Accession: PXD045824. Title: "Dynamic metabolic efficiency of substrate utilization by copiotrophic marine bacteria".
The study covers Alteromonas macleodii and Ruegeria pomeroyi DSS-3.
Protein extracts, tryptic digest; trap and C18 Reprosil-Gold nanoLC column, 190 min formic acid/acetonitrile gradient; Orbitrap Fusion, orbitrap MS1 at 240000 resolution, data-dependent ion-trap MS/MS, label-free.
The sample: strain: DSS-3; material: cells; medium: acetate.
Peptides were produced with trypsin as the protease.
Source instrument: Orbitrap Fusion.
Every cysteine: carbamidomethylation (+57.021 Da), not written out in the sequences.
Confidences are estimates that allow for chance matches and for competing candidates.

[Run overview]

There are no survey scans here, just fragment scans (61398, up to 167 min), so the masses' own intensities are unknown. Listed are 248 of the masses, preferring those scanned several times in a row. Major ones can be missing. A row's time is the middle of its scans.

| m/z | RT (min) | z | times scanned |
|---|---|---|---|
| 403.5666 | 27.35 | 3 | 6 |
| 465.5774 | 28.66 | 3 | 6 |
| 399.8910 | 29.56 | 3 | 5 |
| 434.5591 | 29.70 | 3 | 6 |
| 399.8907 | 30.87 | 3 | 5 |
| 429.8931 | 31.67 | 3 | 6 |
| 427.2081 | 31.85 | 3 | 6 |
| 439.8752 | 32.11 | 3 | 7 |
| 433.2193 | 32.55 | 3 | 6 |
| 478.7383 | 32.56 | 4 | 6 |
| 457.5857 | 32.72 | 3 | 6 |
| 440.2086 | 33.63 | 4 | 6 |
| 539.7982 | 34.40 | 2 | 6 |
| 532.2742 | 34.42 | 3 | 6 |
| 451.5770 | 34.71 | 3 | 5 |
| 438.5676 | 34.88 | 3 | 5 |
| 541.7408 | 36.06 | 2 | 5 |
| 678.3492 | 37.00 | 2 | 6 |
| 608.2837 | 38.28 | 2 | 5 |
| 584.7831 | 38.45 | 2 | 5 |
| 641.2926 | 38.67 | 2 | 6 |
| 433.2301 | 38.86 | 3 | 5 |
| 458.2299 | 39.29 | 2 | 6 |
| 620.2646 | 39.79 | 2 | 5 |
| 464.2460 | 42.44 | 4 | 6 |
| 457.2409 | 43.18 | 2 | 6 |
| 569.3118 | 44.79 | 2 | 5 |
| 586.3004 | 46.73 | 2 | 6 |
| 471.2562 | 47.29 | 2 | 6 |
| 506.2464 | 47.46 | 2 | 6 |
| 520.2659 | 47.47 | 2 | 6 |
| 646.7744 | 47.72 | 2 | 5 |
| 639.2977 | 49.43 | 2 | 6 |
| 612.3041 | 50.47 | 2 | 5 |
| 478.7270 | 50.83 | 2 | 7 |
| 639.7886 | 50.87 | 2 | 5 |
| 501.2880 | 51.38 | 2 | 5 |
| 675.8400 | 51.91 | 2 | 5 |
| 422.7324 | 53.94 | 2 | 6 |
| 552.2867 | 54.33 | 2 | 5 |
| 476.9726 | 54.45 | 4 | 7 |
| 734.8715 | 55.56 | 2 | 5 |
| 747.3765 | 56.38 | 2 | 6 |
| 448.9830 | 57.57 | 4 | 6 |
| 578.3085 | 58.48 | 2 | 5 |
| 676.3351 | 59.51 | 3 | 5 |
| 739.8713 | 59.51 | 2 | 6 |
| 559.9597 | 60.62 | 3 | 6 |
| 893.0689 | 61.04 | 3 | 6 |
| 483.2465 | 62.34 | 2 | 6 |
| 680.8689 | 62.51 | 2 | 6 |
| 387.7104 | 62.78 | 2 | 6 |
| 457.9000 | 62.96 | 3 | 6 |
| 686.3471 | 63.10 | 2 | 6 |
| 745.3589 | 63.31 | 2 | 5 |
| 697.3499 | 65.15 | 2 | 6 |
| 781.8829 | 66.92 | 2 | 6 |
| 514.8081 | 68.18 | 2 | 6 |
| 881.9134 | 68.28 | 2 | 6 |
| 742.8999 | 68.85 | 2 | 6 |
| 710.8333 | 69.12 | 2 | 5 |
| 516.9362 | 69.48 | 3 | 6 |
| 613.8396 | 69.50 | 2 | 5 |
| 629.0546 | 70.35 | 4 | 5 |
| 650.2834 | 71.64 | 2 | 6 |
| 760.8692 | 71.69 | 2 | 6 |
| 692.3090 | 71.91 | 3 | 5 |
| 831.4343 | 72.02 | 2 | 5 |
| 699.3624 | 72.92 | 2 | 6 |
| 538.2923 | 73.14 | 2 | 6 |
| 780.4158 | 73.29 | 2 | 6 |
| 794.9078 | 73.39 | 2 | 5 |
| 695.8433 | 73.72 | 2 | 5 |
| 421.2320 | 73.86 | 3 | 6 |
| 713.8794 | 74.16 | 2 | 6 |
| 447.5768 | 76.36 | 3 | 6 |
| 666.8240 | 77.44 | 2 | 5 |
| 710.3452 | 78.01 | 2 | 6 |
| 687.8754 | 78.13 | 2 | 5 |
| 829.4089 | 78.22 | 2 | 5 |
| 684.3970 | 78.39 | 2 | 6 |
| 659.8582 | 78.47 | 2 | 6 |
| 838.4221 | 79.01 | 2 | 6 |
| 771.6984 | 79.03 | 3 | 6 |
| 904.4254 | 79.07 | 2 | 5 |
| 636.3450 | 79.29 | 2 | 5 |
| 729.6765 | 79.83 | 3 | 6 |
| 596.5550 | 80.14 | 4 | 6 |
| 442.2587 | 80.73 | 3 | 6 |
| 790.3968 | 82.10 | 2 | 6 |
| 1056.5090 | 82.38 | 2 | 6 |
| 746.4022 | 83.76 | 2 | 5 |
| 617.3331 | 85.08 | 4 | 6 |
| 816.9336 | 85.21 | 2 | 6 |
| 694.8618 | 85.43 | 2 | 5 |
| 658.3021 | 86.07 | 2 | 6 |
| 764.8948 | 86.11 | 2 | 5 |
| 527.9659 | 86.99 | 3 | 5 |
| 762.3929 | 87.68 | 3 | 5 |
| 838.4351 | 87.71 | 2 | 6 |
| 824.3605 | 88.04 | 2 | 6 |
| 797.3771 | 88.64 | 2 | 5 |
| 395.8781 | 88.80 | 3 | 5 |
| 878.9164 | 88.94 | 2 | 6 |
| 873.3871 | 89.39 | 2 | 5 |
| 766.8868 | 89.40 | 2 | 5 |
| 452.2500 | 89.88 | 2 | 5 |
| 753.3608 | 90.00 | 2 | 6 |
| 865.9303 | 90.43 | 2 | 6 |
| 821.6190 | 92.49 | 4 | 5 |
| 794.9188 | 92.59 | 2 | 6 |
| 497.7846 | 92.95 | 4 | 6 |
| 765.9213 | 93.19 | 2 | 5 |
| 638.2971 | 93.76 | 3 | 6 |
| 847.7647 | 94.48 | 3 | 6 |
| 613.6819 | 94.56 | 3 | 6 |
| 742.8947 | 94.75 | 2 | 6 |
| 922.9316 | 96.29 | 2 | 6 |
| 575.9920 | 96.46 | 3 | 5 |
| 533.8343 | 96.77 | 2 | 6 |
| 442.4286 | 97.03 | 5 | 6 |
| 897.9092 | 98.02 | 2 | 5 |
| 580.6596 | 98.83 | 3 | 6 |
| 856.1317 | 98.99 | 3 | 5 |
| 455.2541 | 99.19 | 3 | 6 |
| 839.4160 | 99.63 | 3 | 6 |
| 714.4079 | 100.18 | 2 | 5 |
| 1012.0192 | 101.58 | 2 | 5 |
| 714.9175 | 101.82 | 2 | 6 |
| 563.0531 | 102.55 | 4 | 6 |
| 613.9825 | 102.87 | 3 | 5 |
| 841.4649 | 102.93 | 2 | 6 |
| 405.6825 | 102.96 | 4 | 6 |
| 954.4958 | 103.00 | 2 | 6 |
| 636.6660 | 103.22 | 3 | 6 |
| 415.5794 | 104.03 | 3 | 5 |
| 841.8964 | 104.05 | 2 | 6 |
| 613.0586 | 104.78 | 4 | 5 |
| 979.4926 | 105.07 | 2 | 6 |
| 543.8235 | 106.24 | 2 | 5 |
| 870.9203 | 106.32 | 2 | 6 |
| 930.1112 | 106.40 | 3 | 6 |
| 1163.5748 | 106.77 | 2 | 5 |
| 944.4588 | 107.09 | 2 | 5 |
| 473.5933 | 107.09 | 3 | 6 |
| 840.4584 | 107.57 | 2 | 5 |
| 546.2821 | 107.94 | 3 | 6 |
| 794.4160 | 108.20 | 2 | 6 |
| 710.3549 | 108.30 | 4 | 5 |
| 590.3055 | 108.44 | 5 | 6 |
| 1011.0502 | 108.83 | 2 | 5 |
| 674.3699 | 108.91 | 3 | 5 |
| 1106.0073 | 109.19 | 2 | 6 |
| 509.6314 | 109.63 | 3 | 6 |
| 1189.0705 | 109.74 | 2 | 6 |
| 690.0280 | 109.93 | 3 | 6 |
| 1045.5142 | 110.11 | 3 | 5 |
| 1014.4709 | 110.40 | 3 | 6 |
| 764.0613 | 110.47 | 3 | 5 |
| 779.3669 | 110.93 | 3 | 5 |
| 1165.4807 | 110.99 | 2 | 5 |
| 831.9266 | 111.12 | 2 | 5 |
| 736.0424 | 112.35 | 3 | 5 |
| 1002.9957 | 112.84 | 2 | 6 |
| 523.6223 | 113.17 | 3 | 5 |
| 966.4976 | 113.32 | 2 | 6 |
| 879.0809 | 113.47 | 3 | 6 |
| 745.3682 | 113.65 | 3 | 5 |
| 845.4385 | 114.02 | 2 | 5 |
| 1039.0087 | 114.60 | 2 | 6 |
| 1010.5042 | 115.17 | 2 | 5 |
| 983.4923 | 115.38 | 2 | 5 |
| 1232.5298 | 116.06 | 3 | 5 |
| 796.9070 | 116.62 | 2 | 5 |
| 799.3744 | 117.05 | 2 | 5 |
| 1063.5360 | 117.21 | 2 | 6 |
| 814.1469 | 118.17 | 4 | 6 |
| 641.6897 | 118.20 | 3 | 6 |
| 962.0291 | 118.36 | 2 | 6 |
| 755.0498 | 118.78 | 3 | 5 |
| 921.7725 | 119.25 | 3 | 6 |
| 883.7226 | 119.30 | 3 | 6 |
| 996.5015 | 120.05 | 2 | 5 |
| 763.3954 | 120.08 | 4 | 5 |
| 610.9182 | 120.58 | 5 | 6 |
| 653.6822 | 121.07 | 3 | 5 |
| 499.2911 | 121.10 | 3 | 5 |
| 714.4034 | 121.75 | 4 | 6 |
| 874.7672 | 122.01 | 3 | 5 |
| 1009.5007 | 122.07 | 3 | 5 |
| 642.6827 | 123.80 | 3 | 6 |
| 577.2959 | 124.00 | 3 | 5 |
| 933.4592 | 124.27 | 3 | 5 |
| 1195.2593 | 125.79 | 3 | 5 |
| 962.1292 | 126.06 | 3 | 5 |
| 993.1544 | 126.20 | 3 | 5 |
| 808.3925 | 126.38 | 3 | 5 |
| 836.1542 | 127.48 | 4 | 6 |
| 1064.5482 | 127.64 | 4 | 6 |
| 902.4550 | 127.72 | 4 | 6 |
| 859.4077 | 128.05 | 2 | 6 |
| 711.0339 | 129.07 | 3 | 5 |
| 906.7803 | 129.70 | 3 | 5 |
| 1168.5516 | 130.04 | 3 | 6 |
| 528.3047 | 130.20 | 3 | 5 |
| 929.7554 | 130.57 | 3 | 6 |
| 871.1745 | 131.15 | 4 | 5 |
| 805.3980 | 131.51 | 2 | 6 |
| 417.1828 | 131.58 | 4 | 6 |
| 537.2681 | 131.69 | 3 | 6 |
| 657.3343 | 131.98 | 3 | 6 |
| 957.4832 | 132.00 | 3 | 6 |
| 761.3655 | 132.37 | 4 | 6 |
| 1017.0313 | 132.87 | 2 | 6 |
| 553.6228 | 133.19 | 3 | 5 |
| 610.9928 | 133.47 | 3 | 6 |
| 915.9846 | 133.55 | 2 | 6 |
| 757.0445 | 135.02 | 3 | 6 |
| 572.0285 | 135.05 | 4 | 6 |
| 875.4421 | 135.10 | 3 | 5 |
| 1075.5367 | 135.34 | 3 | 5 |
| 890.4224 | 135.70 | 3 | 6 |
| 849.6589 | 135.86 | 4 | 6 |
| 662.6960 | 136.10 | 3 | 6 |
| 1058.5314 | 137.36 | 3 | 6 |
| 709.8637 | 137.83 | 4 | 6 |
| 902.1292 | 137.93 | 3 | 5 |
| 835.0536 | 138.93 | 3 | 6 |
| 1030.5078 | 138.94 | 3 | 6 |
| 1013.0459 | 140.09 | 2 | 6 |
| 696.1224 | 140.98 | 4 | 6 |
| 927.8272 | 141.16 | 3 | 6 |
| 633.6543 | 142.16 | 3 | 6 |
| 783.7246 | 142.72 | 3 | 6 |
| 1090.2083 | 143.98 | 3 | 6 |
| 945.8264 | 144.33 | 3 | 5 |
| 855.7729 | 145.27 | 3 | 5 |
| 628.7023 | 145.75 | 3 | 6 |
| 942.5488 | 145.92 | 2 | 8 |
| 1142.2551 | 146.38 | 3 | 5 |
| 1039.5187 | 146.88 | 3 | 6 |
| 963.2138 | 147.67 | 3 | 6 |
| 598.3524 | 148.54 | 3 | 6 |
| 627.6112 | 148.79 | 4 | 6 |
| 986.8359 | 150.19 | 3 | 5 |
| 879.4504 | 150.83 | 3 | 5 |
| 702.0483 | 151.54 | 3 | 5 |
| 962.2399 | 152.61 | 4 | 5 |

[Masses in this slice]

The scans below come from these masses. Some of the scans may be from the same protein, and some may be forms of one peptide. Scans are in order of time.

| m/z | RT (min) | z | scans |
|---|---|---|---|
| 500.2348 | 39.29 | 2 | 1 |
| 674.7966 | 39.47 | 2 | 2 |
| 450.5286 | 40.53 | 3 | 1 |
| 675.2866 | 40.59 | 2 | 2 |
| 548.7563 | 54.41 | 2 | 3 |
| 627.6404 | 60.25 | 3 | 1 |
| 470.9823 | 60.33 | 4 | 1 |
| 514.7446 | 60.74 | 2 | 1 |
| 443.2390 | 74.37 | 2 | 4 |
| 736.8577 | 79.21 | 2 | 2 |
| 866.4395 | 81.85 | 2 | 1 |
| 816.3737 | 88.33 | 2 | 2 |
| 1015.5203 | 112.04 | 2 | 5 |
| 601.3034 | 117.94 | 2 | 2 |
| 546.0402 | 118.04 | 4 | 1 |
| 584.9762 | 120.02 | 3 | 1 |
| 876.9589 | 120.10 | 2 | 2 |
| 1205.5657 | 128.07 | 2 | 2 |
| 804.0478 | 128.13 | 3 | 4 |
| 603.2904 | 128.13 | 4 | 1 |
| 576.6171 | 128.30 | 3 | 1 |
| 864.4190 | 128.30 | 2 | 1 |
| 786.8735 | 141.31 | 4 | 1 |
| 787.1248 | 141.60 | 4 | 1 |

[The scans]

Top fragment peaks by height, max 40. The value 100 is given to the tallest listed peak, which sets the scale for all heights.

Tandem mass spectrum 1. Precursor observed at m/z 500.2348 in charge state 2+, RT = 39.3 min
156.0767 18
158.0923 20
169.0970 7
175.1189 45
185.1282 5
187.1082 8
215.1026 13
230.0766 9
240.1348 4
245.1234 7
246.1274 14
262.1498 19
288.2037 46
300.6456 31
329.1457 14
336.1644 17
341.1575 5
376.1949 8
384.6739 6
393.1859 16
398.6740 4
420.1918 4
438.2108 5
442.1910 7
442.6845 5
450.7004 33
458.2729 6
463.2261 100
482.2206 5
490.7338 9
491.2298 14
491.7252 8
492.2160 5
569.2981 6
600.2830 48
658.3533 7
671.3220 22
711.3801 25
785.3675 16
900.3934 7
Hits:
* VDNAHSNSR (99%)
From: Porin domain-containing protein (SPO2290, Q5LR41)
Peaks accounted for:
- y(1)-17, 158.0923
- y(1), 175.1189
- a(2), 187.1082
- b(2), 215.1026
- internal DN, 230.0766
- y(2)-17, 245.1234
- y(2), 262.1498
- y(5)^2, 300.6456
- b(3), 329.1457
- y(6)^2, 336.1644
- y(3), 376.1949
- y(7)-17^2, 384.6739
- y(7)^2, 393.1859
- y(8)-17^2, 442.1910
- y(8)^2, 450.7004
- y(4), 463.2261
- precursor-18^2, 491.2298
- precursor-17^2, 491.7252
- y(5), 600.2830
- y(6), 671.3220
- y(7), 785.3675
- y(8), 900.3934

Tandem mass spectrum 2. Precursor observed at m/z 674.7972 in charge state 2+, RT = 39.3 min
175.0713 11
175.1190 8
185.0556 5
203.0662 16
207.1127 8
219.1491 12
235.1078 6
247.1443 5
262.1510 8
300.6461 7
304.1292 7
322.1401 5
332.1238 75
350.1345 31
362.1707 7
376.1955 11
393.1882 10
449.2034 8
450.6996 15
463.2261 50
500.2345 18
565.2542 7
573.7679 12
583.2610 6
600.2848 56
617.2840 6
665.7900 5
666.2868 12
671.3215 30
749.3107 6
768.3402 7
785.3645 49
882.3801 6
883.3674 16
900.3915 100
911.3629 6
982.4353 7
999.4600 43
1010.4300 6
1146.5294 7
Relative to scan 1, the neutral mass is about 349.12 Da heavier. Shared peaks include that scan's y(3), y(4), y(5), y(6), y(7), y(7)^2, y(8) and y(8)^2.
Hits:
* DSFVDNAHSNSR (99%)
From: Porin domain-containing protein (SPO2290, Q5LR41)
Peaks accounted for:
- a(2), 175.0713
- y(1), 175.1190
- b(2)-18, 185.0556
- b(2), 203.0662
- internal SF-28, 207.1127
- internal FV-28, 219.1491
- internal SF, 235.1078
- internal FV, 247.1443
- y(2), 262.1510
- a(3), 322.1401
- b(3)-18, 332.1238
- b(3), 350.1345
- internal FVD, 362.1707
- y(3), 376.1955
- y(7)^2, 393.1882
- b(4), 449.2034
- y(8)^2, 450.6996
- y(4), 463.2261
- y(9)^2, 500.2345
- y(10)-17^2, 565.2542
- y(10)^2, 573.7679
- y(5)-17, 583.2610
- y(5), 600.2848
- y(11)^2, 617.2840
- precursor-18^2, 665.7900
- precursor-17^2, 666.2868
- y(6), 671.3215
- b(7), 749.3107
- y(7)-17, 768.3402
- y(7), 785.3645
- y(8)-18, 882.3801
- y(8)-17, 883.3674
- y(8), 900.3915
- y(9)-17, 982.4353
- y(9), 999.4600
- y(10), 1146.5294

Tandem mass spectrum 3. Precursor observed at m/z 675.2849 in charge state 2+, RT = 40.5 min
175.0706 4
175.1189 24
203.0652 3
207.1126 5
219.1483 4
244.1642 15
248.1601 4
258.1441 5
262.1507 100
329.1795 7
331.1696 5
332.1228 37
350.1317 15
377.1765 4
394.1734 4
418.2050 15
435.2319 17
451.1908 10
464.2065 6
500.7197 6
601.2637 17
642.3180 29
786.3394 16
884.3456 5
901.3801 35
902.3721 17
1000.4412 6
Compared with scan 2, the neutral mass is about 0.98 Da heavier. Recurring here: that scan's b(2), b(3), y(1) and y(2). Shifted by that mass: that scan's y(3) to 377.1765, y(4) to 464.2065, y(5) to 601.2637, y(7) to 786.3394, y(8) to 901.3801.
Hits:
* DSFVDNAHSN(+0.98)SR (99%)
From: Porin domain-containing protein (SPO2290, Q5LR41)
Peaks accounted for:
- a(2), 175.0706
- y(1), 175.1189
- b(2), 203.0652
- y(2), 262.1507
- b(3)-18, 332.1228
- b(3), 350.1317
- y(3), 377.1765
- y(8)^2, 451.1908
- y(4), 464.2065
- y(9)^2, 500.7197
- y(5), 601.2637
- y(7), 786.3394
- y(8)-17, 884.3456
- y(8), 901.3801
- y(9), 1000.4412

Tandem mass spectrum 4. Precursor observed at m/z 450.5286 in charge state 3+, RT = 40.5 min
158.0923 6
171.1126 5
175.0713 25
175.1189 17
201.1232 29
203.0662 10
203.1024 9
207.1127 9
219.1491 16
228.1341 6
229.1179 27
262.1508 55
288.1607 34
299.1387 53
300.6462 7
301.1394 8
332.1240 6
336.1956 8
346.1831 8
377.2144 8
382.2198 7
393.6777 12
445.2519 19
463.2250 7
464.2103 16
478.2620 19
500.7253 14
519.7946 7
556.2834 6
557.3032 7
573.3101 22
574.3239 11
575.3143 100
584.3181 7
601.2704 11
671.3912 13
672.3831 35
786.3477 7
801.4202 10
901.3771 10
Same neutral mass as scan 3, in a different charge state and at about the same time. Shared peaks include that scan's b(2), y(1), y(2), y(4), y(5), y(7), y(8) and y(9)^2.
Hits:
* DSFVDNAHSN(+0.98)SR (98%)
From: Porin domain-containing protein (SPO2290, Q5LR41)
Peaks accounted for:
- y(1)-17, 158.0923
- a(2), 175.0713
- y(1), 175.1189
- b(2), 203.0662
- y(2), 262.1508
- y(5)^2, 301.1394
- b(3)-18, 332.1240
- y(7)^2, 393.6777
- y(4), 464.2103
- y(9)^2, 500.7253
- y(5), 601.2704
- y(7), 786.3477
- y(8), 901.3771

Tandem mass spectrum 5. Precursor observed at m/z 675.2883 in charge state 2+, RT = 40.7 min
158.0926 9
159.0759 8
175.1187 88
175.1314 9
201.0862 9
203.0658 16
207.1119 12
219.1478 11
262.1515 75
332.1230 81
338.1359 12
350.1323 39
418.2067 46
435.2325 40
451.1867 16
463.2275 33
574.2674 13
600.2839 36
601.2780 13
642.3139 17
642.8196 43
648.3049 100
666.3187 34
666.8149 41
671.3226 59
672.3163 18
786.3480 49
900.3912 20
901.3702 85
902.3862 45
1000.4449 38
Same neutral mass as scan 4, in a different charge state and at about the same time. A modification may sit on another residue here, which would move the fragments between the two sites. Shared peaks include that scan's b(2), y(1), y(2), y(7) and y(8).
Hits:
* DSFVDN(+0.98)AHSNSR (98%)
From: Porin domain-containing protein (SPO2290, Q5LR41)
Peaks accounted for:
- y(1)-17, 158.0926
- y(1), 175.1187
- b(2), 203.0658
- y(2), 262.1515
- b(3)-18, 332.1230
- b(3), 350.1323
- y(8)^2, 451.1867
- y(4), 463.2275
- y(10)^2, 574.2674
- y(5), 600.2839
- y(6), 671.3226
- y(7), 786.3480
- y(8), 901.3702
- y(9), 1000.4449

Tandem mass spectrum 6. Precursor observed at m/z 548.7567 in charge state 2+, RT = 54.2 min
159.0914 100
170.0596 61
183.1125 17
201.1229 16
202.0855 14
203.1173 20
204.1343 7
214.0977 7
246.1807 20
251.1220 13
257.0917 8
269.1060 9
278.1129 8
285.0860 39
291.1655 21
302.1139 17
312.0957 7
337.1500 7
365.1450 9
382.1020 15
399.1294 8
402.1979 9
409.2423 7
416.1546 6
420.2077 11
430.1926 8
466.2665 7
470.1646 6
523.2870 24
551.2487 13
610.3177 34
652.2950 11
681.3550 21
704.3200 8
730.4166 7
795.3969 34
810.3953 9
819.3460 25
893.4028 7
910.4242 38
Hits:
* WDNASGGYVK (99%)
From: Porin domain-containing protein (SPO2290, Q5LR41)
Peaks accounted for:
- Imm-W, 159.0914
- y(2), 246.1807
- internal GGY, 278.1129
- b(2), 302.1139
- internal SGGY, 365.1450
- b(3)-17, 399.1294
- y(3), 409.2423
- b(3), 416.1546
- y(4), 466.2665
- b(4)-17, 470.1646
- y(5), 523.2870
- y(6), 610.3177
- y(7), 681.3550
- y(8), 795.3969
- y(9)-17, 893.4028
- y(9), 910.4242

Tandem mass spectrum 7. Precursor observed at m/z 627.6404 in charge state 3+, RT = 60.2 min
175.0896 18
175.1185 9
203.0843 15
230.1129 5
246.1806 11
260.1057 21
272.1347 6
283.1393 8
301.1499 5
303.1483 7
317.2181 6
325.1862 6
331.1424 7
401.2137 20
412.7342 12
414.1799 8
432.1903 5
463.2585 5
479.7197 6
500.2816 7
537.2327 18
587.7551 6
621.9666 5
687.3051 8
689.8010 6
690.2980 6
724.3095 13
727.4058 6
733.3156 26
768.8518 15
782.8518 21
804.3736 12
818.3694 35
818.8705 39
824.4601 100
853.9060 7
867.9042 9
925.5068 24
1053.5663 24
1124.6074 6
Hits:
* RDSGGVDRDDTFGSVAVK (99%)
From: Porin domain-containing protein (SPO2290, Q5LR41)
Peaks accounted for:
- y(2), 246.1806
- b(2), 272.1347
- internal SGGV, 301.1499
- y(3), 317.2181
- b(9)^2, 479.7197
- b(10)^2, 537.2327
- b(11)^2, 587.7551
- precursor-17^3, 621.9666
- b(7), 687.3051
- b(13)^2, 689.8010
- b(13)^2 iso1, 690.2980
- b(14)-18^2, 724.3095
- b(14)^2, 733.3156
- b(15)^2, 782.8518
- b(16)^2, 818.3694
- b(16)^2 iso1, 818.8705
- y(17)-18^2, 853.9060
- b(17)^2, 867.9042
Probable co-eluting peptide: MAGATPVQVPER, 2+, precursor 628.33. Ions: y(1) 175.1185, b(2) 203.0843, b(3) 260.1057, b(4) 331.1424, y(3) 401.2137, b(5) 432.1903, y(4) 500.2816, y(6) 727.4058, y(7) 824.4601, y(8) 925.5068, y(10) 1053.5663, y(11) 1124.6074

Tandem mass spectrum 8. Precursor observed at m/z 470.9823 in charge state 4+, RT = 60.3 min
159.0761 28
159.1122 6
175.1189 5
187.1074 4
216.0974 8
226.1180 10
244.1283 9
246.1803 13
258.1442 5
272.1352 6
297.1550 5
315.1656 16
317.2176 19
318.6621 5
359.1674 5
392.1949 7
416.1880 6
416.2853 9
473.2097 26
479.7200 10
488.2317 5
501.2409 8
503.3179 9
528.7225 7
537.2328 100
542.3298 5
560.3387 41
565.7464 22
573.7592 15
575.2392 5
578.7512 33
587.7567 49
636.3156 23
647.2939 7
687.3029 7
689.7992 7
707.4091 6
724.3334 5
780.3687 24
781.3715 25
Same neutral mass as scan 7, in a different charge state and at about the same time. Recurring here: scan 7's b(2), b(7), b(9)^2, b(10)^2, b(11)^2, b(13)^2, y(2) and y(3).
Hits:
* RDSGGVDRDDTFGSVAVK (99%)
From: Porin domain-containing protein (SPO2290, Q5LR41)
Peaks accounted for:
- y(3)^2, 159.1122
- internal SV, 187.1074
- internal GSV-18, 226.1180
- internal GSV, 244.1283
- y(2), 246.1803
- internal SVA, 258.1442
- b(2), 272.1352
- internal GSVA, 315.1656
- y(3), 317.2176
- b(3), 359.1674
- b(4), 416.1880
- y(4), 416.2853
- b(5), 473.2097
- b(9)^2, 479.7200
- y(5), 503.3179
- b(10)-17^2, 528.7225
- b(10)^2, 537.2328
- y(6)-18, 542.3298
- y(6), 560.3387
- b(11)-18^2, 578.7512
- b(11)^2, 587.7567
- b(7), 687.3029
- b(13)^2, 689.7992
- y(7), 707.4091
Probable co-eluting peptide: SAGSPFGGMK, 2+, precursor 469.72. Ions: b(2) 159.0761, b(3) 216.0974, y(4) 392.1949, y(6) 636.3156, y(8) 780.3687

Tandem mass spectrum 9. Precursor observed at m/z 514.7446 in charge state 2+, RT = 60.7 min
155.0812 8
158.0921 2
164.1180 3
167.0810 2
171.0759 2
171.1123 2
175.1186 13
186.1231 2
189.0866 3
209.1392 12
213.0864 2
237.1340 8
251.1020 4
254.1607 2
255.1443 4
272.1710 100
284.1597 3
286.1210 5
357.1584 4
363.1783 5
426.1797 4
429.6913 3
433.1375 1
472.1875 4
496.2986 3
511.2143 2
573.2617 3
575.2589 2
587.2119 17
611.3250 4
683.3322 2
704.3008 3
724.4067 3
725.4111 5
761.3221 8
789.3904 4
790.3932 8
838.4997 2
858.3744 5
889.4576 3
Hits:
* GIPGMADDPR (99%)
From: coproporphyrinogen oxidase (hemF, Q5LMB0)
Peaks accounted for:
- internal PG, 155.0812
- y(1)-17, 158.0921
- b(2), 171.1123
- y(1), 175.1186
- internal DP, 213.0864
- y(2)-18, 254.1607
- y(2)-17, 255.1443
- y(2), 272.1710
- internal PGM, 286.1210
- internal PGMA, 357.1584
- y(8)^2, 429.6913
- internal MADD, 433.1375
- internal PGMAD, 472.1875
- y(5), 573.2617
- internal PGMADD, 587.2119
- y(6), 704.3008
- y(7), 761.3221
- y(8), 858.3744

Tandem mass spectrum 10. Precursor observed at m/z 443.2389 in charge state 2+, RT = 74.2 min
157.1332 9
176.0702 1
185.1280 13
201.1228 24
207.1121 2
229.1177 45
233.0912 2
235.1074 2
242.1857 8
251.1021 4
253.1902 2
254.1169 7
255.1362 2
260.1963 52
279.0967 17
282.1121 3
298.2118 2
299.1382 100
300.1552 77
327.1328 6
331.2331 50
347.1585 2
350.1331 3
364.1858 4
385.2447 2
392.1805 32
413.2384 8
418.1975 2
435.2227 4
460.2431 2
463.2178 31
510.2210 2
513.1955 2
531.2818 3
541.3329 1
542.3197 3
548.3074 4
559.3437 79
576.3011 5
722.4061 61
Hits:
* YYDIALK (98%)
From: Porin domain-containing protein (SPO2290, Q5LR41)
Peaks accounted for:
- internal IA-28, 157.1332
- internal IA, 185.1280
- internal DI-28, 201.1228
- internal DI, 229.1177
- y(2)-18, 242.1857
- internal YD-28, 251.1021
- y(2), 260.1963
- internal YD, 279.0967
- internal IAL, 298.2118
- a(2), 299.1382
- internal DIA, 300.1552
- b(2), 327.1328
- y(3), 331.2331
- internal YDI, 392.1805
- internal DIAL, 413.2384
- internal YDIA, 463.2178
- y(5)-18, 541.3329
- y(5)-17, 542.3197
- y(5), 559.3437
- y(6), 722.4061

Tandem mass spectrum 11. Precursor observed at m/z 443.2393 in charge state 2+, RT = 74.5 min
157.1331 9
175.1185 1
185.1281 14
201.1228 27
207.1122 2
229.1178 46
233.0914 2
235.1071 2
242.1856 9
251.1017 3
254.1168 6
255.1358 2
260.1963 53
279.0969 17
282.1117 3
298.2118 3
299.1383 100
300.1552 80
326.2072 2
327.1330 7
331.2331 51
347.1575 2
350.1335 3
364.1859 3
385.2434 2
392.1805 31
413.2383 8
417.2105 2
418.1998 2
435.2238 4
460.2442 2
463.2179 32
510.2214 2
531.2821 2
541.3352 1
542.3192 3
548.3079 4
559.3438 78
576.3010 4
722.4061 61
The same precursor as scan 10 and at about the same time. Shared peaks include that scan's b(2), y(2), y(3), y(5) and y(6).
Hits:
* YYDIALK (98%)
From: Porin domain-containing protein (SPO2290, Q5LR41)
Peaks accounted for:
- internal IA-28, 157.1331
- internal IA, 185.1281
- internal DI-28, 201.1228
- internal DI, 229.1178
- y(2)-18, 242.1856
- internal YD-28, 251.1017
- y(2), 260.1963
- internal YD, 279.0969
- internal IAL, 298.2118
- a(2), 299.1383
- internal DIA, 300.1552
- b(2), 327.1330
- y(3), 331.2331
- internal YDI, 392.1805
- internal DIAL, 413.2383
- internal YDIA, 463.2179
- y(5)-18, 541.3352
- y(5)-17, 542.3192
- y(5), 559.3438
- y(6), 722.4061

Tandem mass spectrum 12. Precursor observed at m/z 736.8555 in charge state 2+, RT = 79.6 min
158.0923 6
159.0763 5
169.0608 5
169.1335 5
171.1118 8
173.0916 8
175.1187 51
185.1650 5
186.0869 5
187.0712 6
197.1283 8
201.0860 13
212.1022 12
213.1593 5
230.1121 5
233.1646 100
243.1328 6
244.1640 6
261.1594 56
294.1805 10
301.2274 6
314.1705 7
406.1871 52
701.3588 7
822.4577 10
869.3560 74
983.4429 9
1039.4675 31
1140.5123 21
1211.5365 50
Hits: none found

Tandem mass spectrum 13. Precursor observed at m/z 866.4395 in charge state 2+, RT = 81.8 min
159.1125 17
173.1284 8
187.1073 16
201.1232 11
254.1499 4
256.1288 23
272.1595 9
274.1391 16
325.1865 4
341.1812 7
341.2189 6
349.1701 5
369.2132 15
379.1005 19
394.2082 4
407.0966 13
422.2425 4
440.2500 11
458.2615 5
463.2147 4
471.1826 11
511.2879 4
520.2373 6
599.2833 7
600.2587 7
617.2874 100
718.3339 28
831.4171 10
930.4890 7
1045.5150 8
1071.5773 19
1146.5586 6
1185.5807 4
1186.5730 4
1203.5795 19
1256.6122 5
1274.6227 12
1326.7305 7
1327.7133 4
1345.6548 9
Hits:
* SVSLAAGTDVLTPGNSDK (99%)
From: Porin domain-containing protein (SPO2290, Q5LR41)
Peaks accounted for:
- a(2), 159.1125
- internal SL-28, 173.1284
- b(2), 187.1073
- internal SL, 201.1232
- internal SLA-18, 254.1499
- b(3)-18, 256.1288
- internal SLA, 272.1595
- b(3), 274.1391
- y(3), 349.1701
- b(4)-18, 369.2132
- b(5)-18, 440.2500
- b(5), 458.2615
- y(4), 463.2147
- internal PGNSD, 471.1826
- b(6)-18, 511.2879
- y(5), 520.2373
- y(6)-18, 599.2833
- y(6)-17, 600.2587
- y(6), 617.2874
- y(7), 718.3339
- y(8), 831.4171
- y(9), 930.4890
- y(10), 1045.5150
- y(11), 1146.5586
- y(12)-18, 1185.5807
- y(12), 1203.5795
- y(13)-18, 1256.6122
- y(13), 1274.6227
- y(14), 1345.6548

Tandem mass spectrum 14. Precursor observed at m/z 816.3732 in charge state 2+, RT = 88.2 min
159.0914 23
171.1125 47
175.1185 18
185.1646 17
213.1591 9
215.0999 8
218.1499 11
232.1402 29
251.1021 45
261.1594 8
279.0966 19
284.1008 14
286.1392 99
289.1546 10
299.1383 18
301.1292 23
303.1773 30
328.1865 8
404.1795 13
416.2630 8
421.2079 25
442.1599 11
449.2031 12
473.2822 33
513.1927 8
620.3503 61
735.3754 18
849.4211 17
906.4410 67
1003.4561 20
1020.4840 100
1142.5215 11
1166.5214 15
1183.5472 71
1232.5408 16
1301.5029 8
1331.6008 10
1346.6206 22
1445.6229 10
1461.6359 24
Hits:
* AVDYYNGNDFGLAGR (99%)
From: Porin domain-containing protein (SPO2290, Q5LR41)
Peaks accounted for:
- b(2), 171.1125
- y(1), 175.1185
- y(2), 232.1402
- internal DY-28, 251.1021
- internal DY, 279.0966
- b(3), 286.1392
- y(3), 303.1773
- y(4), 416.2630
- a(4), 421.2079
- internal DYY, 442.1599
- b(4), 449.2031
- y(5), 473.2822
- y(6), 620.3503
- y(7), 735.3754
- y(8), 849.4211
- y(9), 906.4410
- y(10)-17, 1003.4561
- y(10), 1020.4840
- y(11)-17, 1166.5214
- y(11), 1183.5472
- y(12), 1346.6206
- y(13), 1461.6359

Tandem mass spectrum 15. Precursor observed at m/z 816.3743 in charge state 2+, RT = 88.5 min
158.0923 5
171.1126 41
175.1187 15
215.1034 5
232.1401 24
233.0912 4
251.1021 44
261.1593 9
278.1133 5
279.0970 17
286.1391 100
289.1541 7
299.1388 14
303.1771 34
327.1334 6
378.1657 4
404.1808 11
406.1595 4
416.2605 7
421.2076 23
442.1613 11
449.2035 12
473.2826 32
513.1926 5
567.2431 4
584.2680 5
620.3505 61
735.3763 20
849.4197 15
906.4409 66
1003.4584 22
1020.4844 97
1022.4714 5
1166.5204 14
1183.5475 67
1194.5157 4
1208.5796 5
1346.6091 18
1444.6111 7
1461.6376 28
Same precursor as scan 14 and at about the same time. Recurring here: scan 14's y(6), y(7), y(8), y(9), y(10), y(11), y(12) and y(13).
Hits:
* AVDYYNGNDFGLAGR (99%)
From: Porin domain-containing protein (SPO2290, Q5LR41)
Peaks accounted for:
- y(1)-17, 158.0923
- b(2), 171.1126
- y(1), 175.1187
- internal VD, 215.1034
- y(2), 232.1401
- internal DY-28, 251.1021
- internal YN, 278.1133
- internal DY, 279.0970
- b(3), 286.1391
- internal YY-28, 299.1388
- y(3), 303.1771
- internal YY, 327.1334
- internal VDY, 378.1657
- y(4), 416.2605
- a(4), 421.2076
- internal DYY, 442.1613
- b(4), 449.2035
- y(5), 473.2826
- y(6), 620.3505
- y(7), 735.3763
- y(8), 849.4197
- y(9), 906.4409
- y(10)-17, 1003.4584
- y(10), 1020.4844
- y(11)-17, 1166.5204
- y(11), 1183.5475
- y(12), 1346.6091
- y(13)-17, 1444.6111
- y(13), 1461.6376

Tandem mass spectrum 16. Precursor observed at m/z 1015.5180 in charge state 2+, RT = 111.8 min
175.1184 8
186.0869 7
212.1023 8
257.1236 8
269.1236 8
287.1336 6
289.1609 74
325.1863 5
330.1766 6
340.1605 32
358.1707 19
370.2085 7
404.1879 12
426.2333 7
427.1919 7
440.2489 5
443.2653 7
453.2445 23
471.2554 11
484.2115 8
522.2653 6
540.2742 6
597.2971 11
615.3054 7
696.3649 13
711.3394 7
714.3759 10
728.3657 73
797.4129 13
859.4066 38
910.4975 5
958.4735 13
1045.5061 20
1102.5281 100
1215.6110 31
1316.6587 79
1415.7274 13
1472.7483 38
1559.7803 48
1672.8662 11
Hits:
* TAGGALSGVTIGSVMPNLDGGR (99%)
From: Porin domain-containing protein (SPO2290, Q5LR41)
Peaks accounted for:
- y(1), 175.1184
- internal AGG, 186.0869
- b(3)-18, 212.1023
- internal AGGA, 257.1236
- b(4)-18, 269.1236
- b(4), 287.1336
- y(3), 289.1609
- internal PNL, 325.1863
- a(5), 330.1766
- b(5)-18, 340.1605
- b(5), 358.1707
- y(4), 404.1879
- b(6)-18, 453.2445
- b(6), 471.2554
- b(7)-18, 540.2742
- b(8)-18, 597.2971
- b(8), 615.3054
- b(9)-18, 696.3649
- y(7)-17, 711.3394
- b(9), 714.3759
- y(7), 728.3657
- b(10)-18, 797.4129
- y(8), 859.4066
- b(11)-18, 910.4975
- y(9), 958.4735
- y(10), 1045.5061
- y(11), 1102.5281
- y(12), 1215.6110
- y(13), 1316.6587
- y(14), 1415.7274
- y(15), 1472.7483
- y(16), 1559.7803
- y(17), 1672.8662

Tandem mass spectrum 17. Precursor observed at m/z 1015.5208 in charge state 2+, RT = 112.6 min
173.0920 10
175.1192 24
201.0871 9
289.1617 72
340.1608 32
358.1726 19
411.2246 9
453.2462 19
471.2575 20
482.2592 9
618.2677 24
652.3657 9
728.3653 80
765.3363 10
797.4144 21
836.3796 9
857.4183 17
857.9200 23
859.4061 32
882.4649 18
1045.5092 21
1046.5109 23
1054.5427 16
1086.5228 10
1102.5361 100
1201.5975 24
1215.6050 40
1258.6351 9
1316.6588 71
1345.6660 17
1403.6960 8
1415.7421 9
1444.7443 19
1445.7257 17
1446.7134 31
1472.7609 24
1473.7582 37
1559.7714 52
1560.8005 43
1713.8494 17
The same precursor as scan 16. The peaks in common include scan 16's y(8), y(10), y(11), y(12), y(13), y(14), y(15) and y(16).
Hits:
* TAGGALSGVTIGSVMPNLDGGR (99%)
From: Porin domain-containing protein (SPO2290, Q5LR41)
Peaks accounted for:
- b(2), 173.0920
- y(1), 175.1192
- y(3), 289.1617
- b(5)-18, 340.1608
- b(5), 358.1726
- b(6)-18, 453.2462
- b(6), 471.2575
- y(7), 728.3653
- b(10)-18, 797.4144
- y(8), 859.4061
- y(10), 1045.5092
- y(10) iso1, 1046.5109
- b(13)-18, 1054.5427
- y(11), 1102.5361
- y(12), 1215.6050
- y(13), 1316.6588
- y(14), 1415.7421
- y(15), 1472.7609
- y(15) iso1, 1473.7582
- y(16), 1559.7714

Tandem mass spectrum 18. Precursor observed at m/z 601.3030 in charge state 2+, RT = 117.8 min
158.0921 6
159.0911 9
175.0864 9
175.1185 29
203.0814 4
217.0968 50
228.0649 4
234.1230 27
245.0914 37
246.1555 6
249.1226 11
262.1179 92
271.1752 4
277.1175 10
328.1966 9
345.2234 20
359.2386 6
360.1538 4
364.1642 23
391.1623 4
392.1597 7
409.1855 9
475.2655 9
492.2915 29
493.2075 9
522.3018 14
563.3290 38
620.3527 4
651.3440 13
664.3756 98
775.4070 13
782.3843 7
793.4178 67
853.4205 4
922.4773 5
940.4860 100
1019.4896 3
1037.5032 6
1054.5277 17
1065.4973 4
Hits:
* FNFETAFGLR (99%)
From: Porin domain-containing protein (SPO2290, Q5LR41)
Peaks accounted for:
- y(1)-17, 158.0921
- y(1), 175.1185
- a(2), 234.1230
- b(2)-17, 245.0914
- internal FE-28, 249.1226
- b(2), 262.1179
- y(2)-17, 271.1752
- internal FE, 277.1175
- y(3)-17, 328.1966
- y(3), 345.2234
- internal NFE, 391.1623
- b(3)-17, 392.1597
- b(3), 409.1855
- y(4)-17, 475.2655
- y(4), 492.2915
- y(5), 563.3290
- y(6), 664.3756
- y(7)-18, 775.4070
- y(7), 793.4178
- y(8)-18, 922.4773
- y(8), 940.4860
- y(9)-17, 1037.5032
- y(9), 1054.5277

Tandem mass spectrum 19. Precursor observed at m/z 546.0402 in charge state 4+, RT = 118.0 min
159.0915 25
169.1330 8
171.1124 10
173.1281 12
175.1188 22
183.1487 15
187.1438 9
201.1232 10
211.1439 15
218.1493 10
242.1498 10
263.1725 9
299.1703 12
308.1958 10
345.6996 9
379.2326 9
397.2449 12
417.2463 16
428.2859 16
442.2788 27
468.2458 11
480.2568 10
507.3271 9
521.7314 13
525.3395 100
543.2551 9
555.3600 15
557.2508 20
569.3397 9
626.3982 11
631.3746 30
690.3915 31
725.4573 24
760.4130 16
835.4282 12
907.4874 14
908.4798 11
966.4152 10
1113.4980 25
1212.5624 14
Hits:
* FGLETGHDANAVLMSLPPLAK (90%)
From: coproporphyrinogen oxidase (hemF, Q5LMB0)
Peaks accounted for:
- y(2)-17, 201.1232
- y(2), 218.1493
- y(5)^2, 263.1725
- internal LPP, 308.1958
- internal PPLA, 379.2326
- y(4), 428.2859
- b(10)^2, 521.7314
- y(5), 525.3395
- b(11)^2, 557.2508
- y(7), 725.4573
- b(11), 1113.4980
- b(12), 1212.5624

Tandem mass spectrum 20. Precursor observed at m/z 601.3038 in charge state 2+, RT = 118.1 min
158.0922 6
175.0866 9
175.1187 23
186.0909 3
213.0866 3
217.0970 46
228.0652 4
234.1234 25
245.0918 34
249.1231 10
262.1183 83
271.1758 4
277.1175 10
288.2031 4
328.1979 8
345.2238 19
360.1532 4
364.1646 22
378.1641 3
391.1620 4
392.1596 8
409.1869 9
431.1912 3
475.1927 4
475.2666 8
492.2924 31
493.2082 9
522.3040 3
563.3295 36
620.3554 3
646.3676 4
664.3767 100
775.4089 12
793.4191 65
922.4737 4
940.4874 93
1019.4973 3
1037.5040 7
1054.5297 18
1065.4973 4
The same precursor as scan 18 and at about the same time. The peaks in common include that scan's y(1), y(3), y(4), y(5), y(6), y(7), y(8) and y(9).
Hits:
* FNFETAFGLR (99%)
From: Porin domain-containing protein (SPO2290, Q5LR41)
Peaks accounted for:
- y(1)-17, 158.0922
- y(1), 175.1187
- a(2), 234.1234
- b(2)-17, 245.0918
- internal FE-28, 249.1231
- b(2), 262.1183
- y(2)-17, 271.1758
- internal FE, 277.1175
- y(2), 288.2031
- y(3)-17, 328.1979
- y(3), 345.2238
- internal FET-18, 360.1532
- internal FET, 378.1641
- internal NFE, 391.1620
- b(3)-17, 392.1596
- b(3), 409.1869
- y(4)-17, 475.2666
- y(4), 492.2924
- y(5), 563.3295
- y(6)-18, 646.3676
- y(6), 664.3767
- y(7)-18, 775.4089
- y(7), 793.4191
- y(8)-18, 922.4737
- y(8), 940.4874
- y(9)-17, 1037.5040
- y(9), 1054.5297

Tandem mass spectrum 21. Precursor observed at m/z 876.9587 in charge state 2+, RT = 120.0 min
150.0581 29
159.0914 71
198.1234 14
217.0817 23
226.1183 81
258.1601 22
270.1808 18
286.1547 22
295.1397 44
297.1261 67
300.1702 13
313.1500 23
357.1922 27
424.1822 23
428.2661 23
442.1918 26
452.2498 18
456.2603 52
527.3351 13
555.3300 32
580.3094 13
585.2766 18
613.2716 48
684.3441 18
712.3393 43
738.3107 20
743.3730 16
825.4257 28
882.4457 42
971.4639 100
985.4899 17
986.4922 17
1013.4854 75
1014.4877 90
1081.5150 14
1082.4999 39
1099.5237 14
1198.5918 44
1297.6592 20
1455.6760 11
Hits:
* VGLWVVQPMYQGTFK (99%)
From: Porin domain-containing protein (SPO2290, Q5LR41)
Peaks accounted for:
- Imm-W, 159.0914
- b(3), 270.1808
- internal GLW, 357.1922
- a(4), 428.2661
- y(4), 452.2498
- b(4), 456.2603
- a(5), 527.3351
- b(5), 555.3300
- y(5), 580.3094
- y(6), 743.3730
- y(8), 971.4639
- y(9)-18, 1081.5150
- y(9)-17, 1082.4999
- y(9), 1099.5237
- y(10), 1198.5918
- y(11), 1297.6592
Probable co-eluting peptide: VDGGFHVLGMPQSEFM, 2+, precursor 875.90. Ions: y(1) 150.0581, y(2) 297.1261, b(6) 613.2716, b(7) 712.3393, y(6) 738.3107, b(8) 825.4257, b(9) 882.4457, b(10) 1013.4854

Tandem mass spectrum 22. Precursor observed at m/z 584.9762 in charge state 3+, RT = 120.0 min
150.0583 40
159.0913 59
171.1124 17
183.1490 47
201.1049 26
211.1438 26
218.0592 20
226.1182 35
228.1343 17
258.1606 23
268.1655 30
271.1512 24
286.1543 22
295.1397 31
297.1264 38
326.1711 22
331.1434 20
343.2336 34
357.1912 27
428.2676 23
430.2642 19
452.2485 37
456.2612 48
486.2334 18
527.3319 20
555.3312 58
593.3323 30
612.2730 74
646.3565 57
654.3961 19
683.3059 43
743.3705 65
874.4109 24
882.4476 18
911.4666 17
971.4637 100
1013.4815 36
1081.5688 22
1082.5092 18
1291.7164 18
Same neutral mass as scan 21, in a different charge state and at about the same time. Recurring here: scan 21's b(4), b(5), y(4), y(6) and y(8).
Hits:
* VGLWVVQPMYQGTFK (99%)
From: Porin domain-containing protein (SPO2290, Q5LR41)
Peaks accounted for:
- Imm-W, 159.0913
- internal GLW, 357.1912
- a(4), 428.2676
- y(4), 452.2485
- b(4), 456.2612
- y(8)^2, 486.2334
- a(5), 527.3319
- b(5), 555.3312
- b(6), 654.3961
- y(6), 743.3705
- y(7), 874.4109
- y(8), 971.4637

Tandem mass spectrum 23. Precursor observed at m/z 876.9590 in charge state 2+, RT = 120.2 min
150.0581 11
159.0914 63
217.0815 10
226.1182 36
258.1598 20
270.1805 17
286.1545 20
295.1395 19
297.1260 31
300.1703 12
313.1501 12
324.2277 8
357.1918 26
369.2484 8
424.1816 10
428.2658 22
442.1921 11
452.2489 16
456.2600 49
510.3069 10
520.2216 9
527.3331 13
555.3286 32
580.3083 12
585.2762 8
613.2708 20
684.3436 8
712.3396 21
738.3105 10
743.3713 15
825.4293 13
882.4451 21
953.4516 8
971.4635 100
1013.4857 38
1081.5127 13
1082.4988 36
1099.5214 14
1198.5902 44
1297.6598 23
Same precursor as scan 21 and at about the same time. The peaks in common include that scan's b(5), y(4), y(5), y(6), y(8), y(9), y(10) and y(11).
Hits:
* VGLWVVQPMYQGTFK (99%)
From: Porin domain-containing protein (SPO2290, Q5LR41)
Peaks accounted for:
- Imm-W, 159.0914
- internal QP, 226.1182
- internal WV-28, 258.1598
- b(3), 270.1805
- internal WV, 286.1545
- internal LW, 300.1703
- internal GLW, 357.1918
- a(4), 428.2658
- y(4), 452.2489
- b(4), 456.2600
- internal QPMY, 520.2216
- a(5), 527.3331
- b(5), 555.3286
- y(5), 580.3083
- y(6), 743.3713
- y(8)-18, 953.4516
- y(8), 971.4635
- y(9)-18, 1081.5127
- y(9)-17, 1082.4988
- y(9), 1099.5214
- y(10), 1198.5902
- y(11), 1297.6598
Probable co-eluting peptide: VDGGFHVLGMPQSEFM, 2+, precursor 875.90. Ions: y(1) 150.0581, y(2) 297.1260, b(6) 613.2708, b(7) 712.3396, y(6) 738.3105, b(8) 825.4293, b(9) 882.4451, b(10) 1013.4857

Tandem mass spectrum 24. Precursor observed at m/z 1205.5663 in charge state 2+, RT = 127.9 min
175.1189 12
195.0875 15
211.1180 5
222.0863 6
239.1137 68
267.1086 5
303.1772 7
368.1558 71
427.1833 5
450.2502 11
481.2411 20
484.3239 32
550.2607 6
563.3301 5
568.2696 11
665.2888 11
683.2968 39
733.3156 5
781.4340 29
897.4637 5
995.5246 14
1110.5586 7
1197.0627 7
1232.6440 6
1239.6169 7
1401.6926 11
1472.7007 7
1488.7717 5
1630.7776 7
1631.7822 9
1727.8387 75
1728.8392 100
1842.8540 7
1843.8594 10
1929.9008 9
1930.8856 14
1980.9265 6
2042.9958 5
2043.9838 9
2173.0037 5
Hits:
* THELSDPGTAYQDVDAFLFGAR (99%)
From: Porin domain-containing protein (SPO2290, Q5LR41)
Peaks accounted for:
- y(1), 175.1189
- a(2), 211.1180
- b(2), 239.1137
- internal HE, 267.1086
- y(3), 303.1772
- b(3), 368.1558
- y(4), 450.2502
- b(4), 481.2411
- b(5)-18, 550.2607
- y(5), 563.3301
- b(5), 568.2696
- b(6)-18, 665.2888
- b(6), 683.2968
- y(7), 781.4340
- y(9), 995.5246
- y(10), 1110.5586
- precursor-17^2, 1197.0627
- y(12), 1401.6926
- y(13), 1472.7007
- y(15), 1630.7776
- y(15) iso1, 1631.7822
- y(16), 1727.8387
- y(16) iso1, 1728.8392
- y(17), 1842.8540
- y(17) iso1, 1843.8594
- y(18), 1929.9008
- y(19), 2042.9958
- y(19) iso1, 2043.9838

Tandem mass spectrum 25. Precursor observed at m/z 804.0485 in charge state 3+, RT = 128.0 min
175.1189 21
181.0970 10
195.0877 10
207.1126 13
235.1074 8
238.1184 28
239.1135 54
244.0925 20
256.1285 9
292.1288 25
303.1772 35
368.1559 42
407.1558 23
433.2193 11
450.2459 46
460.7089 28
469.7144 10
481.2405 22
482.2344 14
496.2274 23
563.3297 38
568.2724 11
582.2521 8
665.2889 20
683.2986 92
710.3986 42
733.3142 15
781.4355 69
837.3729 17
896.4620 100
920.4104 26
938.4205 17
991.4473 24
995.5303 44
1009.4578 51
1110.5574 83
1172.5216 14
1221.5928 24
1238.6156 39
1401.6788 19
The same neutral mass as scan 24, at another charge and at about the same time. Shared peaks include scan 24's y(1), y(3), y(4), y(5), y(7), y(9), y(10) and y(12).
Hits:
* THELSDPGTAYQDVDAFLFGAR (99%)
From: Porin domain-containing protein (SPO2290, Q5LR41)
Peaks accounted for:
- y(1), 175.1189
- internal AY-28, 207.1126
- internal AY, 235.1074
- internal PGT-18, 238.1184
- b(2), 239.1135
- internal QD, 244.0925
- internal PGT, 256.1285
- internal YQ, 292.1288
- y(3), 303.1772
- b(3), 368.1559
- internal YQD, 407.1558
- y(4)-17, 433.2193
- y(4), 450.2459
- b(9)-18^2, 460.7089
- b(9)^2, 469.7144
- b(4), 481.2405
- b(10)-18^2, 496.2274
- y(5), 563.3297
- b(5), 568.2724
- b(6)-18, 665.2889
- b(6), 683.2986
- y(6), 710.3986
- y(7), 781.4355
- b(8), 837.3729
- y(8), 896.4620
- b(9)-18, 920.4104
- b(9), 938.4205
- b(10)-18, 991.4473
- y(9), 995.5303
- b(10), 1009.4578
- y(10), 1110.5574
- b(11), 1172.5216
- y(11)-17, 1221.5928
- y(11), 1238.6156
- y(12), 1401.6788

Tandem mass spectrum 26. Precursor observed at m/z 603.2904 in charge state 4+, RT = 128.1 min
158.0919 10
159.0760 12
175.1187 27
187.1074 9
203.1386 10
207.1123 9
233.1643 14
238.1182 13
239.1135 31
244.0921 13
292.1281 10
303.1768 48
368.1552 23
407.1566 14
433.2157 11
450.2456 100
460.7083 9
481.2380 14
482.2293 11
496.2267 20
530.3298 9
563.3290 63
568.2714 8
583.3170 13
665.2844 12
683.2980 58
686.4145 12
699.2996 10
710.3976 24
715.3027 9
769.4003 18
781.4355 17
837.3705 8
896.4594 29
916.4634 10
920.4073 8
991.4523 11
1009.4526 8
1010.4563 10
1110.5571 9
Same neutral mass as scan 25, at another charge and at about the same time. Recurring here: scan 25's y(1), y(3), y(4), y(5), y(6), y(7), y(8) and y(10).
Hits:
* THELSDPGTAYQDVDAFLFGAR (99%)
From: Porin domain-containing protein (SPO2290, Q5LR41)
Peaks accounted for:
- y(1)-17, 158.0919
- internal GT, 159.0760
- y(1), 175.1187
- b(2), 239.1135
- internal QD, 244.0921
- internal YQ, 292.1281
- y(3), 303.1768
- b(3), 368.1552
- internal YQD, 407.1566
- y(4)-17, 433.2157
- y(4), 450.2456
- b(9)-18^2, 460.7083
- b(4), 481.2380
- b(10)-18^2, 496.2267
- y(5), 563.3290
- b(5), 568.2714
- b(6)-18, 665.2844
- b(6), 683.2980
- b(13)-18^2, 699.2996
- y(6), 710.3976
- y(7), 781.4355
- b(8), 837.3705
- y(8), 896.4594
- b(9)-18, 920.4073
- b(10)-18, 991.4523
- b(10), 1009.4526
- b(10) iso1, 1010.4563
- y(10), 1110.5571

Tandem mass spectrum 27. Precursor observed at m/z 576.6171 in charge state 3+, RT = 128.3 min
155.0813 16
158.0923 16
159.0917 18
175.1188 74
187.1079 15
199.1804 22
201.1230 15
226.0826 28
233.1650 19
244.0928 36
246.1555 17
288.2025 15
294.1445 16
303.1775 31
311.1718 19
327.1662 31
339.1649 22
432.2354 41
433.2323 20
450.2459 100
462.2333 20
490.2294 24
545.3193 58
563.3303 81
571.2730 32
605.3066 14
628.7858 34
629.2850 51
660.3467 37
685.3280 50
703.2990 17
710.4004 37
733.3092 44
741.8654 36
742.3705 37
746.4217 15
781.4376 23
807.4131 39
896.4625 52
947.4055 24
Relative to scan 24, this peptide measures about 682.29 Da lighter. Shared peaks include that scan's y(1), y(3), y(4), y(5) and y(7).
Hits:
* PGTAYQDVDAFLFGAR (99%)
From: Porin domain-containing protein (SPO2290, Q5LR41)
Peaks accounted for:
- b(2), 155.0813
- y(1)-17, 158.0923
- y(1), 175.1188
- internal QD, 244.0928
- y(2), 246.1555
- y(3), 303.1775
- b(4), 327.1662
- y(4)-18, 432.2354
- y(4), 450.2459
- a(5), 462.2333
- b(5), 490.2294
- y(5), 563.3303
- y(6), 710.4004
- b(7), 733.3092
- y(7), 781.4376
- y(8), 896.4625
- b(9), 947.4055

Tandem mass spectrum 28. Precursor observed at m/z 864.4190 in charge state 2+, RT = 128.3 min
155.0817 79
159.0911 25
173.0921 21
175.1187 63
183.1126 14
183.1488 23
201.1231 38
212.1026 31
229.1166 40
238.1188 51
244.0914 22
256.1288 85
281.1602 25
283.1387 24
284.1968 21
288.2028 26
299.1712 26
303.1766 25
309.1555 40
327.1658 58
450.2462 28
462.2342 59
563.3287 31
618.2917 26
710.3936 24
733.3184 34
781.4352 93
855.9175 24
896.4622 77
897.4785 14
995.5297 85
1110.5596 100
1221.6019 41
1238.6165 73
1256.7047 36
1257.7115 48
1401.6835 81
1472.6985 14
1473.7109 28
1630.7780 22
The same neutral mass as scan 27, at another charge and at about the same time. The peaks in common include scan 27's b(7), y(1), y(3), y(4), y(5), y(6), y(7) and y(8).
Hits:
* PGTAYQDVDAFLFGAR (99%)
From: Porin domain-containing protein (SPO2290, Q5LR41)
Peaks accounted for:
- b(2), 155.0817
- internal TA, 173.0921
- y(1), 175.1187
- b(3)-18, 238.1188
- internal QD, 244.0914
- b(3), 256.1288
- a(4), 299.1712
- y(3), 303.1766
- b(4)-18, 309.1555
- b(4), 327.1658
- y(4), 450.2462
- y(5), 563.3287
- b(6), 618.2917
- y(6), 710.3936
- b(7), 733.3184
- y(7), 781.4352
- precursor-17^2, 855.9175
- y(8), 896.4622
- y(9), 995.5297
- y(10), 1110.5596
- y(11)-17, 1221.6019
- y(11), 1238.6165
- y(12), 1401.6835
- y(15), 1630.7780

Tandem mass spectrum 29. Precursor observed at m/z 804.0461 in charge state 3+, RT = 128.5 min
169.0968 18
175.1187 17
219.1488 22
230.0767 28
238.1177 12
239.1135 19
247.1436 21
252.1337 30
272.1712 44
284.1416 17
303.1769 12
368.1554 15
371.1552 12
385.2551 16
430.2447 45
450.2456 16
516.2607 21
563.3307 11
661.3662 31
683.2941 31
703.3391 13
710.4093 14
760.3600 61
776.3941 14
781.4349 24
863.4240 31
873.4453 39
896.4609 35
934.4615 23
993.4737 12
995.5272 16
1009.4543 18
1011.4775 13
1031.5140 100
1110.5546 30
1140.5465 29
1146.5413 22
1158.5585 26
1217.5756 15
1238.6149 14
The same neutral mass as scan 24, at another charge. The peaks in common include scan 24's b(6), y(1), y(3), y(4), y(5), y(7), y(9) and y(10).
Hits:
* THELSDPGTAYQDVDAFLFGAR (99%)
From: Porin domain-containing protein (SPO2290, Q5LR41)
Peaks accounted for:
- y(1), 175.1187
- b(2), 239.1135
- y(3), 303.1769
- b(3), 368.1554
- internal DPGT, 371.1552
- y(4), 450.2456
- y(5), 563.3307
- b(6), 683.2941
- y(7), 781.4349
- y(8), 896.4609
- y(9), 995.5272
- b(10), 1009.4543
- y(10), 1110.5546
- y(11), 1238.6149

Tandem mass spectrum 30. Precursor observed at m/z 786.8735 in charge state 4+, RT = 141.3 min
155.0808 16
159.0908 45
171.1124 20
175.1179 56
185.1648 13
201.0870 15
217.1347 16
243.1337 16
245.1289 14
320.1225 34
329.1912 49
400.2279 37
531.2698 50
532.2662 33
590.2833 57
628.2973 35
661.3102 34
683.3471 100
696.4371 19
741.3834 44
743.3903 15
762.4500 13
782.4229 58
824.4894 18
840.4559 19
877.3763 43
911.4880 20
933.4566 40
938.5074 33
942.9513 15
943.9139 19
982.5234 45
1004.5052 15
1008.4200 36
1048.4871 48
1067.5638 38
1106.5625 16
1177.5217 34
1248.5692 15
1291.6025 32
Hits:
* DLRDQIVAAFEGLEDSHAEGPFSEMAPGR (90%)
From: coproporphyrinogen oxidase (hemF, Q5LMB0)
Peaks accounted for:
- internal GP, 155.0808
- internal VA, 171.1124
- y(1), 175.1179
- internal AE, 201.0870
- internal LE, 243.1337
- internal PF, 245.1289
- y(3), 329.1912
- y(4), 400.2279
- y(5), 531.2698
- b(5), 628.2973
- b(6), 741.3834
- b(7), 840.4559
- y(8)-17, 877.3763
- b(8), 911.4880
- y(18)^2, 943.9139
- b(9), 982.5234
- y(10), 1048.4871
- y(11), 1177.5217
- y(12), 1248.5692

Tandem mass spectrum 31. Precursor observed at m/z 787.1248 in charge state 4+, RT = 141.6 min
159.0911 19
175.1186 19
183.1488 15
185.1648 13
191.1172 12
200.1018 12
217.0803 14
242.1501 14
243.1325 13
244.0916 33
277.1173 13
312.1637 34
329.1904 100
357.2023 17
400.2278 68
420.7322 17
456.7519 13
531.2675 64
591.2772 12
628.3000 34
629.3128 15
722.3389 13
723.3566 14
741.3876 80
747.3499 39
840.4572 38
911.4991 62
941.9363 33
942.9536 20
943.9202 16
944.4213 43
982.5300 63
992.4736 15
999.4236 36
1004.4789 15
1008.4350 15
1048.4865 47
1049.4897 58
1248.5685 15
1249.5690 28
Hits:
* DLRDQIVAAFEGLEDSHAEGPFSEMAPGR as its M+1 isotope (99%)
From: coproporphyrinogen oxidase (hemF, Q5LMB0)
Peaks accounted for:
- y(1), 175.1186
- internal SE, 217.0803
- internal QI, 242.1501
- internal LE, 243.1325
- internal DQ, 244.0916
- internal FE, 277.1173
- y(3)-17, 312.1637
- y(3), 329.1904
- y(4), 400.2278
- b(7)^2, 420.7322
- y(5), 531.2675
- b(5), 628.3000
- b(6), 741.3876
- y(7), 747.3499
- b(7), 840.4572
- b(8), 911.4991
- y(18)^2, 943.9202
- y(18)^2 iso1, 944.4213
- b(9), 982.5300
- y(19)-18^2, 999.4236
- y(19)^2, 1008.4350
- y(10), 1048.4865
- y(10) iso1, 1049.4897
- y(12), 1248.5685
- y(12) iso1, 1249.5690

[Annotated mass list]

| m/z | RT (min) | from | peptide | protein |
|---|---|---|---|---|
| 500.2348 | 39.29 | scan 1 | VDNAHSNSR | Porin domain-containing protein (Q5LR41) |
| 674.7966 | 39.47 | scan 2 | DSFVDNAHSNSR | Porin domain-containing protein (Q5LR41) |
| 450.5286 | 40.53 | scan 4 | DSFVDNAHSN(+0.98)SR | Porin domain-containing protein (Q5LR41) |
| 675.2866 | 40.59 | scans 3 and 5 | DSFVDNAHSN(+0.98)SR | Porin domain-containing protein (Q5LR41) |
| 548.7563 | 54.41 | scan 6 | WDNASGGYVK | Porin domain-containing protein (Q5LR41) |
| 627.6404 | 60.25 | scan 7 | RDSGGVDRDDTFGSVAVK | Porin domain-containing protein (Q5LR41) |
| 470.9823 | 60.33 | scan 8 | RDSGGVDRDDTFGSVAVK | Porin domain-containing protein (Q5LR41) |
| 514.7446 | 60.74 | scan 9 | GIPGMADDPR | hemF |
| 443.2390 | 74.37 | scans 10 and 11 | YYDIALK | Porin domain-containing protein (Q5LR41) |
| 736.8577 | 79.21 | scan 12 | unknown | - |
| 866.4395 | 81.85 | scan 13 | SVSLAAGTDVLTPGNSDK | Porin domain-containing protein (Q5LR41) |
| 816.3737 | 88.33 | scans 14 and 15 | AVDYYNGNDFGLAGR | Porin domain-containing protein (Q5LR41) |
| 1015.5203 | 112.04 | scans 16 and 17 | TAGGALSGVTIGSVMPNLDGGR | Porin domain-containing protein (Q5LR41) |
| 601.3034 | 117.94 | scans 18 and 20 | FNFETAFGLR | Porin domain-containing protein (Q5LR41) |
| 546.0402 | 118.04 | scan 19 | FGLETGHDANAVLMSLPPLAK | hemF |
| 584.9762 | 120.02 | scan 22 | VGLWVVQPMYQGTFK | Porin domain-containing protein (Q5LR41) |
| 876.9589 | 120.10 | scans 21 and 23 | VGLWVVQPMYQGTFK | Porin domain-containing protein (Q5LR41) |
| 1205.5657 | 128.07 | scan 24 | THELSDPGTAYQDVDAFLFGAR | Porin domain-containing protein (Q5LR41) |
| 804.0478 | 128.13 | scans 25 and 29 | THELSDPGTAYQDVDAFLFGAR | Porin domain-containing protein (Q5LR41) |
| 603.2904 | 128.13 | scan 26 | THELSDPGTAYQDVDAFLFGAR | Porin domain-containing protein (Q5LR41) |
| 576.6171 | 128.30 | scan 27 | PGTAYQDVDAFLFGAR | Porin domain-containing protein (Q5LR41) |
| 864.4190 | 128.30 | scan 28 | PGTAYQDVDAFLFGAR | Porin domain-containing protein (Q5LR41) |
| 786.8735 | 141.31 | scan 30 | DLRDQIVAAFEGLEDSHAEGPFSEMAPGR | hemF |
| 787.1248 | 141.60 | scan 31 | DLRDQIVAAFEGLEDSHAEGPFSEMAPGR as its M+1 isotope | hemF |

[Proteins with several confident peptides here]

- Scans 1, 2, 3, 4, 5, 6, 7, 8, 10, 11, 13, 14, 15, 16, 17, 18, 20, 21, 22, 23, 24, 25, 26, 27, 28 and 29: 12 peptides of Porin domain-containing protein (SPO2290, Q5LR41). These scans cover residues 28-37, 57-93, 168-189, 204-228, 247-264, 304-318 and 344-365 of its 368 residues.
- Scans 9, 19, 30 and 31: 3 peptides of coproporphyrinogen oxidase (hemF, Q5LMB0). These scans cover residues 15-43, 100-109 and 272-292 of its 294 residues.